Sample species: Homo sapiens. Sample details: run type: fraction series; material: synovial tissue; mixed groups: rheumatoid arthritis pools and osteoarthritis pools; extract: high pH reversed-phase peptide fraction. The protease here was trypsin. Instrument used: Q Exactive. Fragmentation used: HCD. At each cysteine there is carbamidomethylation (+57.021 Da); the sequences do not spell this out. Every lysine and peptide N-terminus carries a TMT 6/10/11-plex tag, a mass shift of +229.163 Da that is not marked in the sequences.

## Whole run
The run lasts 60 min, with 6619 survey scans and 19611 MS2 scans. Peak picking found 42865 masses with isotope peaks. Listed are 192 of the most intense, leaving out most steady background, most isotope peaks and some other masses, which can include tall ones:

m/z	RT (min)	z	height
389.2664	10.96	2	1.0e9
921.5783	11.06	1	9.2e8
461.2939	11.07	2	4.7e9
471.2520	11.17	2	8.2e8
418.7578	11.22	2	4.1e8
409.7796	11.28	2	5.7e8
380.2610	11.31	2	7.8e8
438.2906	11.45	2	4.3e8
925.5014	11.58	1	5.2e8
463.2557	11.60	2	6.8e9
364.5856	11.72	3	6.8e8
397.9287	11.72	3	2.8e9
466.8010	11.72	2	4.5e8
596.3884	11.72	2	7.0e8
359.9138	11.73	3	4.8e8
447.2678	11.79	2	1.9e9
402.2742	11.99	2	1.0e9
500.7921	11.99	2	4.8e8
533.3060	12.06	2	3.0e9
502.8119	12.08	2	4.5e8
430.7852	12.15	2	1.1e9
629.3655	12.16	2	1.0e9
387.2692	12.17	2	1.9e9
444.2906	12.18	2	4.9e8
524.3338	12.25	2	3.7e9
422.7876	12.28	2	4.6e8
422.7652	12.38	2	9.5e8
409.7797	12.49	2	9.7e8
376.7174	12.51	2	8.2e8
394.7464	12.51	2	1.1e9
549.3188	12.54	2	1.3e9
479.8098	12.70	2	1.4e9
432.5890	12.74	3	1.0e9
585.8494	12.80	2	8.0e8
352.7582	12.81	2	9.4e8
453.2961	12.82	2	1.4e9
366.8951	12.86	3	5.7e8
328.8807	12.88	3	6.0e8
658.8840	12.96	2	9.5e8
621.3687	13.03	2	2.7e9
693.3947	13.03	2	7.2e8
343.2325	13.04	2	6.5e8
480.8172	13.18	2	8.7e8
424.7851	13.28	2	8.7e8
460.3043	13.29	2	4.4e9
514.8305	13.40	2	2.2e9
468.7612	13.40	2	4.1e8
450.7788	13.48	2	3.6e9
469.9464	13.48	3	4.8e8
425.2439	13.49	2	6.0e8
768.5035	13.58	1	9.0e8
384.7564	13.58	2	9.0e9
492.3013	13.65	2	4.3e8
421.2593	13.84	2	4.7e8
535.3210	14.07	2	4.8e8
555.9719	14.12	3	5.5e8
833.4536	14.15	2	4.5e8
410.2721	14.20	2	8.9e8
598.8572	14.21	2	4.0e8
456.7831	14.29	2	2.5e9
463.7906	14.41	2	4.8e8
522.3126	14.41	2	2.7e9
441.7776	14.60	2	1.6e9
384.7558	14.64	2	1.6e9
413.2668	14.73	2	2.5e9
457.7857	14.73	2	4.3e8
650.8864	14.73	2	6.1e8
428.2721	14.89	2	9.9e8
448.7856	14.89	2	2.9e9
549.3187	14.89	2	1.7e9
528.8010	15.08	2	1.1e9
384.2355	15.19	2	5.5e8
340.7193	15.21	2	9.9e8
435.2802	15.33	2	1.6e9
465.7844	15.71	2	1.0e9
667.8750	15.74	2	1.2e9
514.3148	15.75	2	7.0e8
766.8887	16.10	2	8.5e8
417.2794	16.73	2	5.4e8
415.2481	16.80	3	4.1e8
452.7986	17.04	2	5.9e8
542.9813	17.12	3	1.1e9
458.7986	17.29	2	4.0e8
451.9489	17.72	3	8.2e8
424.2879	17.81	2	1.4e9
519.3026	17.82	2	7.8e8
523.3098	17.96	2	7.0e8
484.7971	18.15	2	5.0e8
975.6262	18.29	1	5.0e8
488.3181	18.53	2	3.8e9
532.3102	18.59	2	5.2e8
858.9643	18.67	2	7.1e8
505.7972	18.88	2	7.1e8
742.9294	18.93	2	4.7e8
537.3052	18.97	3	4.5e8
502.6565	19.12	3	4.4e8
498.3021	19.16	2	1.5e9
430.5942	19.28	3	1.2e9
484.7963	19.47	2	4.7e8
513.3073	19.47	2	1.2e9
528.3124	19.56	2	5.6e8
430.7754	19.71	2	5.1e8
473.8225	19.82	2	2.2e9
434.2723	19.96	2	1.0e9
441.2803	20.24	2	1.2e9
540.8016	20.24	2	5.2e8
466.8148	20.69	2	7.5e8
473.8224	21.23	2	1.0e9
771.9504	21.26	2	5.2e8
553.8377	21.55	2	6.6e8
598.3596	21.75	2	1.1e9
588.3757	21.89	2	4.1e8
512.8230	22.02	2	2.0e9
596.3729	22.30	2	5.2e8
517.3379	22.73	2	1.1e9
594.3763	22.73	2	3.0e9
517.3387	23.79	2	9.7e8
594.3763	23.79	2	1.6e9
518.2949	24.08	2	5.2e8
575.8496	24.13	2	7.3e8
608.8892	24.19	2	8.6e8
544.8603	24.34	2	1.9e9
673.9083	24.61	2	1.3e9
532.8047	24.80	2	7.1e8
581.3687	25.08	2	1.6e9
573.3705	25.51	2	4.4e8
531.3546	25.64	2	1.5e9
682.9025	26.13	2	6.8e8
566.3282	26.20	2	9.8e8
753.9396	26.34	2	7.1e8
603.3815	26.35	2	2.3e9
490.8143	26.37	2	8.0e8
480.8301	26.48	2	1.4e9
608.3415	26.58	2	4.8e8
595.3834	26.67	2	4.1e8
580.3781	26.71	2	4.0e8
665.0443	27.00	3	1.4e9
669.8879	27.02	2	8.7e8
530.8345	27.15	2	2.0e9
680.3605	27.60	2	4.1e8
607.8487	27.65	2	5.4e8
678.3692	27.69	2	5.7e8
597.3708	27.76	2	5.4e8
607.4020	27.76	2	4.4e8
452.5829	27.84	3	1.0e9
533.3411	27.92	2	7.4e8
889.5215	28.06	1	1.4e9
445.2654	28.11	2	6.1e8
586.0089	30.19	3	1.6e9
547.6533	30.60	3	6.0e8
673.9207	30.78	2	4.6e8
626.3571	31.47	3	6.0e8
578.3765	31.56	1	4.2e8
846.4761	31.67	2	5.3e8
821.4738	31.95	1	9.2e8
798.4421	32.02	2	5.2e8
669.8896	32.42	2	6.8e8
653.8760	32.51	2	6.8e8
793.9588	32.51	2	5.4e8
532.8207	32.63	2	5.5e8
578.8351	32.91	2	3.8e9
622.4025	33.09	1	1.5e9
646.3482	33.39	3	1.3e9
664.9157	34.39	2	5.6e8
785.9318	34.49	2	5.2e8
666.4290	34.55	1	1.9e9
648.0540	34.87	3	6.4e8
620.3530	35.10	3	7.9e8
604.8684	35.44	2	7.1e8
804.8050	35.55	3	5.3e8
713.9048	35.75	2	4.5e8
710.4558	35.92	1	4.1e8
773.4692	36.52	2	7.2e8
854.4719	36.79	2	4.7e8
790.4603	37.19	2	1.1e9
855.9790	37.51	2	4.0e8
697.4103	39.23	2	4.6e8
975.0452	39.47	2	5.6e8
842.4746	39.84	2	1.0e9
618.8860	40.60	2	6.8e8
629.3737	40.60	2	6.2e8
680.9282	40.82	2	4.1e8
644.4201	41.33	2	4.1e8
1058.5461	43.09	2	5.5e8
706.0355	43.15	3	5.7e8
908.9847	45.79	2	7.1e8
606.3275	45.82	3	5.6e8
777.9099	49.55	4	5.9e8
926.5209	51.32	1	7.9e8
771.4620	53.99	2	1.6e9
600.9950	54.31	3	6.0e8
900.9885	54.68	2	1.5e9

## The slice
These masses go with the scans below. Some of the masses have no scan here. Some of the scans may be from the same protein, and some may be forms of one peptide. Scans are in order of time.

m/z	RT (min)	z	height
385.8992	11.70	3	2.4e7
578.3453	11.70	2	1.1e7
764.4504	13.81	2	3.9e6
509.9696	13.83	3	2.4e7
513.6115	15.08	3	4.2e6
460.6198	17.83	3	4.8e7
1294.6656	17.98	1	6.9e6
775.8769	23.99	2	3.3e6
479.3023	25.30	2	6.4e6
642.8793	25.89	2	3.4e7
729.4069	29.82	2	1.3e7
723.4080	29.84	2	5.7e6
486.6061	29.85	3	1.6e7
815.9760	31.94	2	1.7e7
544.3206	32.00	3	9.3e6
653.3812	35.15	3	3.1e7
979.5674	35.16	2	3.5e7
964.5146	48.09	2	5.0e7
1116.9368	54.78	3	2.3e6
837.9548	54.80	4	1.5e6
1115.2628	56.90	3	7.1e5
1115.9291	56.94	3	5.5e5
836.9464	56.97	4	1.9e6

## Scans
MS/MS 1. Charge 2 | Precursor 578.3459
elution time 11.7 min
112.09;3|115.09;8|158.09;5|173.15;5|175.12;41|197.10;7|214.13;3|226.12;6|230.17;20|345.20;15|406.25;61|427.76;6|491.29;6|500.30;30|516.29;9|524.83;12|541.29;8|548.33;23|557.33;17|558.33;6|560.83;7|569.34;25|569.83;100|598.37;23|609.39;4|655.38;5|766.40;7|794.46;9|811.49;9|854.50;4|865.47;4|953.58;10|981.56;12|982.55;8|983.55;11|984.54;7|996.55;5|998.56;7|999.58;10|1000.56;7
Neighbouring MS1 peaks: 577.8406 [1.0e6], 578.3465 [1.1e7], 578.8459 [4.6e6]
Annotation: y1+ +R 175.12; y5+ 598.37; y7+ +GR 811.49; y7++ 406.25; b1+ +D 345.20; b3+ +GR 558.33; b7+ 981.56; b7++ 491.29; y1-NH3+ 158.09; y7-NH3+ 794.46; b3-NH3+ 541.29; b5-NH3+ 766.40; b6-NH3+ 865.47; a7+ 953.58; prec-H2O++ 569.34; prec-NH3++ 569.83; internal GR 214.13; internal PQ 226.12; immonium R-NH3 112.09; intact tag 230.17
First choice: DGRPQVVR
Confidence in the match: 90%
From: Tenascin-X (TNXB, P22105)

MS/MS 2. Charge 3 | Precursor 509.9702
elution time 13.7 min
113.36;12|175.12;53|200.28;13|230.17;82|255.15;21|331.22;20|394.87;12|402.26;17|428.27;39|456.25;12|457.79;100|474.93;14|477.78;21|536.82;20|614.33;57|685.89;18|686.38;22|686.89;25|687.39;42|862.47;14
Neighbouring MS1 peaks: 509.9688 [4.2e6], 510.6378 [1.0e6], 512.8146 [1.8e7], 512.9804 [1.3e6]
Annotation: y1+ +R 175.12; y4+ +PSP 456.25; y6++ +TK 457.79; b1+ +T 331.22; b2+ +A 402.26; b4+ +PD 614.33; b6++ +TK 536.82; y2-NH3+ 255.15; intact tag 230.17
First choice: TAPDTKPSPR
Confidence in the match: 99%
From: Tenascin-X (TNXB, P22105)

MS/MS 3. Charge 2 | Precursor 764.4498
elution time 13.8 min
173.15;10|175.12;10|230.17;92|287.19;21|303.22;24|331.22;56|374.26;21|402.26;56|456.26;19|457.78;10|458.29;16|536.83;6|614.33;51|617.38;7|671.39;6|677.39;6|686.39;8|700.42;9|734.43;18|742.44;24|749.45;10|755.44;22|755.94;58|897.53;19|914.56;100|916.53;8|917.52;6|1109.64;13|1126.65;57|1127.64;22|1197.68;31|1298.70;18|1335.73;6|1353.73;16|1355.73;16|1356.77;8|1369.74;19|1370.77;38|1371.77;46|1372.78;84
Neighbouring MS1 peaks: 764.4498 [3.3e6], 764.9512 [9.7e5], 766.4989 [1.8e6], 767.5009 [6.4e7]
The same neutral mass as scan 2, in a different charge state and at about the same time. The peaks in common include scan 2's b1+, b2+, b4+, b6++, y1+, y4+ and y6++.
Annotation: y1+ +R 175.12; y4+ +PSP 456.26; y6+ +TK 914.56; y6++ 457.78; y8+ +PD 1126.65; y9+ +A 1197.68; b1+ +T 331.22; b2+ +A 402.26; b4+ +PD 614.33; b6++ +TK 536.83; b9++ +PSP 677.39; y6-NH3+ 897.53; y8-NH3+ 1109.64; a1+ 303.22; a2+ 374.26; prec-H2O++ 755.44; prec-NH3++ 755.94; internal PDTK 671.39; intact tag 230.17
First choice: TAPDTKPSPR
Confidence in the match: 95%
From: Tenascin-X (TNXB, P22105)

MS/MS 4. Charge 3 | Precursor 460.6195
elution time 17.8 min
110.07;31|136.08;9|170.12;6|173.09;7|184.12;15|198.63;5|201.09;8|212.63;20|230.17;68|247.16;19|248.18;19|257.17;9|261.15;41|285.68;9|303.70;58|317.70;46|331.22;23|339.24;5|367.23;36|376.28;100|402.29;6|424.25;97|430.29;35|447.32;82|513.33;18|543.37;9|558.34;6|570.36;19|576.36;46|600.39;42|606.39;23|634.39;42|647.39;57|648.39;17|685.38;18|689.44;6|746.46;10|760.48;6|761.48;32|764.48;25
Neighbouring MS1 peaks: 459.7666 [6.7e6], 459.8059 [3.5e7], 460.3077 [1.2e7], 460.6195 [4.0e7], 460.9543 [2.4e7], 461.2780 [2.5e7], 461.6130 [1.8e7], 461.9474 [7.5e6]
Annotation: y1+ +K 376.28; y2+ +A 447.32; y3+ +E 576.36; y4+ +A 647.39; y5+ +V 746.46; b1+ +H 367.23; b1++ 184.12; b2+ +G 424.25; b2++ 212.63; b3++ +P 261.15; b4+ +L 634.39; b4++ 317.70; y2-NH3+ 430.29; y3-H2O+ 558.34; a1+ 339.24; internal AE-CO 173.09; internal AE 201.09; immonium H 110.07; intact tag 230.17
First choice: HGPLVAEAK
Confidence in the match: 99%
From: Tenascin-X (TNXB, P22105)

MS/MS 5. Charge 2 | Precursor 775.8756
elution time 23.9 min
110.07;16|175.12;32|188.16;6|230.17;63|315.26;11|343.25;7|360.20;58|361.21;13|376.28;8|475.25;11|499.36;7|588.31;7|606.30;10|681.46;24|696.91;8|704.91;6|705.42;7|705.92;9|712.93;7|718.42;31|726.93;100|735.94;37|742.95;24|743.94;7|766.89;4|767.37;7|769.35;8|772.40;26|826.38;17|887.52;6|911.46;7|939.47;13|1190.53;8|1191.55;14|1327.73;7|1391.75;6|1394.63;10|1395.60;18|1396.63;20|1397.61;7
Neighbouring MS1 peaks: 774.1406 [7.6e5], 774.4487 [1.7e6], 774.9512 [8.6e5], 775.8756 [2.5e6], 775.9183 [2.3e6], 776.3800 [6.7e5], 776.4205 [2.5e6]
Annotation: y1+ +R 175.12; y3+ +GQ 360.20; y10+ 1190.53; b1+ +M 361.21; b2+ +N 475.25; b3+ +M 606.30; b4+ +Y 769.35; b5+ +G 826.38; b6+ +L 939.47; b8+ +HD 1191.55; prec-NH3++ 767.37; immonium H 110.07; intact tag 230.17
First choice: MNMYGLHDGQR
Confidence in the match: 99%
From: Tenascin-X (TNXB, P22105)

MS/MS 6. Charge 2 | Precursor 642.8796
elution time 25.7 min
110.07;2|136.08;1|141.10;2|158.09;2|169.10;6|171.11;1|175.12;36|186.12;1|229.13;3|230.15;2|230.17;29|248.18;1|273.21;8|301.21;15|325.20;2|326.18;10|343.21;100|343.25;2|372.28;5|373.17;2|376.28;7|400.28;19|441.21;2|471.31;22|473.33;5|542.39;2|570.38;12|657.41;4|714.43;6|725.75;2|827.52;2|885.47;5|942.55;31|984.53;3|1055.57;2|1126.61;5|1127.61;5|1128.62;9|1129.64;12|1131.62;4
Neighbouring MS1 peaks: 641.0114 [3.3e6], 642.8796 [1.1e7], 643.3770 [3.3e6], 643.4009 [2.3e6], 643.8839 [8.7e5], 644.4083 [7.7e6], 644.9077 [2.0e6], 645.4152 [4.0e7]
Annotation: y1+ +R 175.12; y3+ +PA 343.21; y9+ 885.47; b1+ +A 301.21; b2+ +V 400.28; b3+ +A 471.31; b4+ +V 570.38; b5+ +S 657.41; b6+ +G 714.43; b7+ +L 827.52; b8+ +D 942.55; y1-NH3+ 158.09; y2-NH3+ 229.13; y3-H2O+ 325.20; y3-NH3+ 326.18; y4-NH3+ 441.21; a1+ 273.21; a2+ 372.28; a4+ 542.39; internal PA-CO 141.10; internal PA 169.10; internal VA 171.11; internal SGLD 373.17; intact tag 230.17
First choice: AVAVSGLDPAR
Confidence in the match: 99%
From: Tenascin-X (TNXB, P22105)

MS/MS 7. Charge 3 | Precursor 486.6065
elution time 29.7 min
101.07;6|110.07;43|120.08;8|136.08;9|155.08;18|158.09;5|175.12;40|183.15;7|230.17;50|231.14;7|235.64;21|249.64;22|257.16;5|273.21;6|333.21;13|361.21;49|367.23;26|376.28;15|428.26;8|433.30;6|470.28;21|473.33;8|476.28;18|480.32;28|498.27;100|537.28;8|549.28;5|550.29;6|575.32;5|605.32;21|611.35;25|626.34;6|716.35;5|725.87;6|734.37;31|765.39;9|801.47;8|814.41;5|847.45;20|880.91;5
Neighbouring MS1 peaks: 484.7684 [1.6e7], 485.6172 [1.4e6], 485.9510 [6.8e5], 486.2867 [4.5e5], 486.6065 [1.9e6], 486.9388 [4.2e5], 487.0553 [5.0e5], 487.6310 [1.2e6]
Annotation: y1+ +R 175.12; y4+ +TTV 476.28; y5+ +E 605.32; y6+ +E 734.37; y7+ +L 847.45; b1+ +M 361.21; b2+ +H 498.27; b2++ 249.64; b3+ +L 611.35; y1-NH3+ 158.09; y2-NH3+ 257.16; y6-H2O+ 716.35; a1+ 333.21; a2+ 470.28; immonium H 110.07; intact tag 230.17
First choice: MHLLEETTVR
Confidence in the match: 99%
From: Tenascin-X (TNXB, P22105)

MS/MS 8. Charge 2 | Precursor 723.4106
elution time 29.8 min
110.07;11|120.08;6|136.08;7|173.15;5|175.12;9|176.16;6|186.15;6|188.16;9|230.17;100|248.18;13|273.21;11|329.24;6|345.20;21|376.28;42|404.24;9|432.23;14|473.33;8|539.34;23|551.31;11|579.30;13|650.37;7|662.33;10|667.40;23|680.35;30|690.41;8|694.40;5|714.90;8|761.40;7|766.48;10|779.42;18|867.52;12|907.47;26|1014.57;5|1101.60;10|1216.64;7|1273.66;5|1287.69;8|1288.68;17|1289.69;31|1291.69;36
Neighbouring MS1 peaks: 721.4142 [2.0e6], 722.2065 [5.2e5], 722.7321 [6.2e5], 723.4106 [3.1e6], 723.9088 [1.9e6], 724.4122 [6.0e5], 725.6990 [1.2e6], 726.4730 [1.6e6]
Annotation: y1+ +K 376.28; y2+ +Y 539.34; y3+ +Q 667.40; y4+ +V 766.48; y5+ +T 867.52; y6+ +F 1014.57; y7+ +S 1101.60; y7++ 551.31; b1+ +D 345.20; b2+ +S 432.23; b3+ +F 579.30; b4+ +T 680.35; b5+ +V 779.42; b6+ +Q 907.47; y3-NH3+ 650.37; b4-H2O+ 662.33; b5-H2O+ 761.40; a2+ 404.24; prec-NH3++ 714.90; immonium F 120.08; immonium Y 136.08; intact tag 230.17
First choice: DSFTVQYK
Confidence in the match: 99%
From: Tenascin-X (TNXB, P22105)

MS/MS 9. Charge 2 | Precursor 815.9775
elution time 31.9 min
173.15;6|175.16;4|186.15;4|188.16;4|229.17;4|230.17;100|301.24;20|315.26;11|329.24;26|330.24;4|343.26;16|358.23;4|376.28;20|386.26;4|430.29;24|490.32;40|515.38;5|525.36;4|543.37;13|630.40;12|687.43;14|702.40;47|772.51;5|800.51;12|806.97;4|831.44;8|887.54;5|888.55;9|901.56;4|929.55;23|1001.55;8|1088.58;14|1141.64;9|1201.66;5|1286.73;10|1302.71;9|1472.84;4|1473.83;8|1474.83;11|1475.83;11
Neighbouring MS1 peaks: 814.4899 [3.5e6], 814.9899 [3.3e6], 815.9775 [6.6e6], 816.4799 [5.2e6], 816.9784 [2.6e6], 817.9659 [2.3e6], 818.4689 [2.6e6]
Annotation: y1+ +K 376.28; y2+ +N 490.32; y4+ +PD 702.40; y5+ +E 831.44; y7+ +GL 1001.55; y8+ +S 1088.58; y9+ +I 1201.66; y10+ +T 1302.71; b1+ +V 329.24; b2+ +T 430.29; b3+ +I 543.37; b4+ +S 630.40; b5+ +G 687.43; b6+ +L 800.51; b7+ +E 929.55; b9+ +PD 1141.64; b3-H2O+ 525.36; a1+ 301.24; a3+ 515.38; a6+ 772.51; a7+ 901.56; prec-H2O++ 806.97; intact tag 230.17
First choice: VTISGLEPDNK
Confidence in the match: 99%
From: Tenascin-X (TNXB, P22105)

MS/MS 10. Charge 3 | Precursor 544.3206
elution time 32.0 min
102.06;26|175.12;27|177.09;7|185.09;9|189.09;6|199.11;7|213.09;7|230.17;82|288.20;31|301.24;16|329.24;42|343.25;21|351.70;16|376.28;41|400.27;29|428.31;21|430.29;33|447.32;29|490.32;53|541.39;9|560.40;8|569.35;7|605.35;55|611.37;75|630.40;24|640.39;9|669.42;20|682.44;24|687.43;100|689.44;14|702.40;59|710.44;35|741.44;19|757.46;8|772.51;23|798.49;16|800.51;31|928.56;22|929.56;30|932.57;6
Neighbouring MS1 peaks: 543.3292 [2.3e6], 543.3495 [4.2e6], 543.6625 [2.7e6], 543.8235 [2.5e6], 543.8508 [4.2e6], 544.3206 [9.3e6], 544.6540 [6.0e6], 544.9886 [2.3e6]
Same neutral mass as scan 9, in a different charge state and at about the same time. The peaks in common include that scan's b1+, b2+, b4+, b5+, b6+, y1+, y2+ and y4+.
Annotation: y1+ +K 376.28; y2+ +N 490.32; y3+ +D 605.35; y4+ +P 702.40; y4++ 351.70; b1+ +V 329.24; b2+ +T 430.29; b4+ +IS 630.40; b5+ +G 687.43; b6+ +L 800.51; a1+ 301.24; a6+ 772.51; internal PD-CO 185.09; internal PD 213.09; immonium E 102.06; intact tag 230.17
First choice: VTISGLEPDNK
Confidence in the match: 99%
From: Tenascin-X (TNXB, P22105)

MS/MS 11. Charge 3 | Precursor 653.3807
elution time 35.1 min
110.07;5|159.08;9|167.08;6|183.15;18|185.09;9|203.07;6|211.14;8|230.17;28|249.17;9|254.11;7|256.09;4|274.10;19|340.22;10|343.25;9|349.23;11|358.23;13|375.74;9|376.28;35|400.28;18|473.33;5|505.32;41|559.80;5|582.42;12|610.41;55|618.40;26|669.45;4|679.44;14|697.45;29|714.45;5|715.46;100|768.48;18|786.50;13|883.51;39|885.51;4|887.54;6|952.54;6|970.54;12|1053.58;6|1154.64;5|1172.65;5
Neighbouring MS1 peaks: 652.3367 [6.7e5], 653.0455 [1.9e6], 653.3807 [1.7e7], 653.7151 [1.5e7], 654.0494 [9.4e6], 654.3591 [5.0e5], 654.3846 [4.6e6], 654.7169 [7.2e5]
Annotation: y1+ +K 376.28; y2+ +E 505.32; y3+ +L 618.40; y4+ +P 715.46; y4++ 358.23; y5+ +A 786.50; y6+ +T 887.54; b1+ +L 343.25; b2+ +G 400.28; b4+ +PI 610.41; b5+ +S 697.45; b6+ +A 768.48; b7+ +D 883.51; b8+ +S 970.54; b10+ +TT 1172.65; y4-H2O++ 349.23; b5-H2O+ 679.44; b8-H2O+ 952.54; b9-H2O+ 1053.58; b10-H2O+ 1154.64; a4+ 582.42; a5+ 669.45; internal SA 159.08; internal PI-CO 183.15; internal DS 203.07; internal PI 211.14; internal SAD-H2O 256.09; internal SAD 274.10; intact tag 230.17
First choice: LGPISADSTTAPLEK
Confidence in the match: 99%
From: Tenascin-X (TNXB, P22105)

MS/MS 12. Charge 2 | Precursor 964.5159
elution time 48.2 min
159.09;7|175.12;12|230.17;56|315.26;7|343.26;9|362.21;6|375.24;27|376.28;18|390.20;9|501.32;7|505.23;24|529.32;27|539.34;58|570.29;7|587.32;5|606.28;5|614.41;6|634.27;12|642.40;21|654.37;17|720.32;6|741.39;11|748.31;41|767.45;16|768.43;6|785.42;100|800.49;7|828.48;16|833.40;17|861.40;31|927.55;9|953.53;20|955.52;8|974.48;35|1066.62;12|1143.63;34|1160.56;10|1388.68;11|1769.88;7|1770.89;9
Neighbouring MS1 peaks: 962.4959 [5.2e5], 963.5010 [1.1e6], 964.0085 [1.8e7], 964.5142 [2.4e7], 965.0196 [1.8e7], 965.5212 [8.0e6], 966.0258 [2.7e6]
Annotation: y1+ +R 175.12; y3+ +SL 375.24; y5+ +PD 587.32; y7+ +PT 785.42; b1+ +L 343.26; b3+ +GE 529.32; b4+ +L 642.40; b5+ +W 828.48; b6+ +V 927.55; b8+ +TD 1143.63; y5-NH3+ 570.29; a1+ 315.26; a3+ 501.32; a4+ 614.41; a5+ 800.49; prec-H2O++ 955.52; immonium W 159.09; intact tag 230.17
First choice: LGELWVTDPTPDSLR
Confidence in the match: 90%
From: Tenascin-X (TNXB, P22105)

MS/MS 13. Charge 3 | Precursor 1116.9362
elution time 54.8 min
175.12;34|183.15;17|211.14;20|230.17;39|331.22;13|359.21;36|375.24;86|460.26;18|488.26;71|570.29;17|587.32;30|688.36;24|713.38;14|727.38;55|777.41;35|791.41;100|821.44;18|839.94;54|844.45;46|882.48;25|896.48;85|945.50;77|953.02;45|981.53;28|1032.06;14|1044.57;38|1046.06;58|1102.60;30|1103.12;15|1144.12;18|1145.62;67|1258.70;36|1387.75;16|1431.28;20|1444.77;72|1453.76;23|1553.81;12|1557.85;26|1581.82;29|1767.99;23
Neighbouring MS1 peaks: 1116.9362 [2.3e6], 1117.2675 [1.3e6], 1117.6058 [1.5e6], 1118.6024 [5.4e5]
Annotation: y1+ +R 175.12; y3+ +SL 375.24; y5+ +PD 587.32; y6+ +T 688.36; y8+ +GV 844.45; y9+ +T 945.50; y10+ +V 1044.57; y11+ +T 1145.62; y12+ +L 1258.70; y13+ +E 1387.75; y14+ +G 1444.77; y15+ +L 1557.85; y17+ +PL 1767.99; y26++ 1431.28; b1+ +E 359.21; b2+ +E 488.26; b10+ 1453.76; b10++ 727.38; b11+ +Q 1581.82; b11++ 791.41; b12++ +P 839.94; b13++ +L 896.48; b14++ +L 953.02; b15++ +G 981.53; b16++ +E 1046.06; b17++ +L 1102.60; y5-NH3+ 570.29; b5-NH3+ 821.44; b18-H2O++ 1144.12; a1+ 331.22; a2+ 460.26; a11+ 1553.81; internal PL-CO 183.15; internal PL 211.14; intact tag 230.17
First choice: EEPPRPEFLEQPLLGELTVTGVTPDSLR
Confidence in the match: 99%
From: Tenascin-X (TNXB, P22105)

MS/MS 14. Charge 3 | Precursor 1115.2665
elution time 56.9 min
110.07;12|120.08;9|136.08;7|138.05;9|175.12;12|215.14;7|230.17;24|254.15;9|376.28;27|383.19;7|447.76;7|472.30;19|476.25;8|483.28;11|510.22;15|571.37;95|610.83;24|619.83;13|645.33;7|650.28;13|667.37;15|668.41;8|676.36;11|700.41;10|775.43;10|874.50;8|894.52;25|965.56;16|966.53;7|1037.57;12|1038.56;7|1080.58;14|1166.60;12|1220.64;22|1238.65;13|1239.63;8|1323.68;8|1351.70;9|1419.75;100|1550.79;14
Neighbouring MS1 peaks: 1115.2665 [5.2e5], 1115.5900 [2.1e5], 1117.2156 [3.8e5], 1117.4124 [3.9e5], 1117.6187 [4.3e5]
Annotation: y1+ +R 175.12; y4+ +TAE 476.25; y6+ +TV 676.36; y7+ +V 775.43; y8+ +V 874.50; y9+ +Y 1037.57; y10+ +E 1166.60; y13+ +PGV 1419.75; y14+ +M 1550.79; b2+ +LE 472.30; b3+ +V 571.37; b4+ +P 668.41; b6+ +PE 894.52; b7+ +A 965.56; b8+ +D 1080.58; b10+ +GT 1238.65; b10-H2O+ 1220.64; internal TL 215.14; internal PGV 254.15; internal PGVE 383.19; internal PPEAD 510.22; internal PGVEYV 645.33; immonium Y 136.08; intact tag 230.17
First choice: LEVPPEADGTLLTDLMPGVEYVVTVTAER
Confidence in the match: 90%
From: Tenascin-X (TNXB, P22105)

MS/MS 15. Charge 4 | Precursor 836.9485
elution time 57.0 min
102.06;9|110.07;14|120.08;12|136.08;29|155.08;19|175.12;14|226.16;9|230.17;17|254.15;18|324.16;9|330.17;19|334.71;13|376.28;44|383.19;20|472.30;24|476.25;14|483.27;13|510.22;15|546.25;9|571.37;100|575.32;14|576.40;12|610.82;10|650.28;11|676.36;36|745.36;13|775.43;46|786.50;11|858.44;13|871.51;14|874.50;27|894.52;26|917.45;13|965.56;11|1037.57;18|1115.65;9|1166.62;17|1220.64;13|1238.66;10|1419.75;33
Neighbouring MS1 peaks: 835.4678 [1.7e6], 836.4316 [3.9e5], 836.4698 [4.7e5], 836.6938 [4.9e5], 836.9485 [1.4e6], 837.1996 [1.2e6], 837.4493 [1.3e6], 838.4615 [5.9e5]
Annotation: y1+ +R 175.12; y4+ +TAE 476.25; y5+ +V 575.32; y6+ +T 676.36; y7+ +V 775.43; y8+ +V 874.50; y9+ +Y 1037.57; y10+ +E 1166.62; y13+ +PGV 1419.75; b2+ +LE 472.30; b3+ +V 571.37; b6+ +PPE 894.52; b7+ +A 965.56; b10+ +DGT 1238.66; b10-H2O+ 1220.64; internal PG 155.08; internal PGV 254.15; internal PPE 324.16; internal LTD 330.17; internal PGVE 383.19; internal PPEAD 510.22; internal PGVEY 546.25; immonium E 102.06; immonium Y 136.08; intact tag 230.17
First choice: LEVPPEADGTLLTDLMPGVEYVVTVTAER with an M+1 precursor
Confidence in the match: 99%
From: Tenascin-X (TNXB, P22105)

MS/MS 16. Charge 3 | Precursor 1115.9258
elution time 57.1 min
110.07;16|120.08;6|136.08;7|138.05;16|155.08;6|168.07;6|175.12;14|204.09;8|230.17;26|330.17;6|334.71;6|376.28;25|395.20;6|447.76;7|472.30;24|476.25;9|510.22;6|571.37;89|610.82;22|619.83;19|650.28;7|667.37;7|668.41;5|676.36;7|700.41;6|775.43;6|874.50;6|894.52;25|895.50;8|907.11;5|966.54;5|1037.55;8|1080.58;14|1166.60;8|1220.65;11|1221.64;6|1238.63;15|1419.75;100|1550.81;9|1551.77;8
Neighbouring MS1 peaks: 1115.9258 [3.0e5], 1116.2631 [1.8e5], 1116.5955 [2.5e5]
Annotation: y1+ +R 175.12; y4+ +TAE 476.25; y6+ +TV 676.36; y7+ +V 775.43; y8+ +V 874.50; y9+ +Y 1037.55; y10+ +E 1166.60; y13+ +PGV 1419.75; y14+ +M 1550.81; b2+ +LE 472.30; b3+ +V 571.37; b4+ +P 668.41; b6+ +PE 894.52; b8+ +AD 1080.58; b10+ +GT 1238.63; y6-NH3++ 330.17; b10-H2O+ 1220.65; internal PG 155.08; internal PPEAD 510.22; immonium Y 136.08; intact tag 230.17
First choice: LEVPPEADGTLLTDLMPGVEYVVTVTAER with an M+2 precursor
Confidence in the match: 99%
From: Tenascin-X (TNXB, P22105)

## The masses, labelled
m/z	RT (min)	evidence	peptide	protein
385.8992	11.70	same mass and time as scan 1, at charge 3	DGRPQVVR	TNXB
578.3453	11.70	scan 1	DGRPQVVR	TNXB
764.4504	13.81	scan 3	TAPDTKPSPR	TNXB
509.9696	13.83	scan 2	TAPDTKPSPR	TNXB
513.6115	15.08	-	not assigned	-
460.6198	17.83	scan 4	HGPLVAEAK	TNXB
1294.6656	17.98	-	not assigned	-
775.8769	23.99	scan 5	MNMYGLHDGQR	TNXB
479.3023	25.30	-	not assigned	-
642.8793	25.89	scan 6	AVAVSGLDPAR	TNXB
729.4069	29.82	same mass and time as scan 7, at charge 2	MHLLEETTVR	TNXB
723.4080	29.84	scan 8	DSFTVQYK	TNXB
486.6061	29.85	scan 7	MHLLEETTVR	TNXB
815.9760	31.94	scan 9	VTISGLEPDNK	TNXB
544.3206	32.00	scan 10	VTISGLEPDNK	TNXB
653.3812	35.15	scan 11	LGPISADSTTAPLEK	TNXB
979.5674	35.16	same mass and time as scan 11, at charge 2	LGPISADSTTAPLEK	TNXB
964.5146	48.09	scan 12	LGELWVTDPTPDSLR	TNXB
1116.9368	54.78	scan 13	EEPPRPEFLEQPLLGELTVTGVTPDSLR	TNXB
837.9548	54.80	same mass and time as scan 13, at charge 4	EEPPRPEFLEQPLLGELTVTGVTPDSLR	TNXB
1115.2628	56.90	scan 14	LEVPPEADGTLLTDLMPGVEYVVTVTAER	TNXB
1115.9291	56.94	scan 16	LEVPPEADGTLLTDLMPGVEYVVTVTAER with an M+2 precursor	TNXB
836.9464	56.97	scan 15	LEVPPEADGTLLTDLMPGVEYVVTVTAER with an M+1 precursor	TNXB

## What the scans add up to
- Scans 1, 2, 3, 4, 5, 6, 7, 8, 9, 10, 11, 12, 13, 14, 15 and 16: 12 peptides of Tenascin-X (TNXB, P22105). These scans cover residues 757-766, 884-912, 1139-1147, 1251-1278, 1400-1407, 1540-1550, 1677-1691, 2133-2140, 2356-2366, 3314-3324, 3348-3357 and 3432-3446 of its 4244 residues.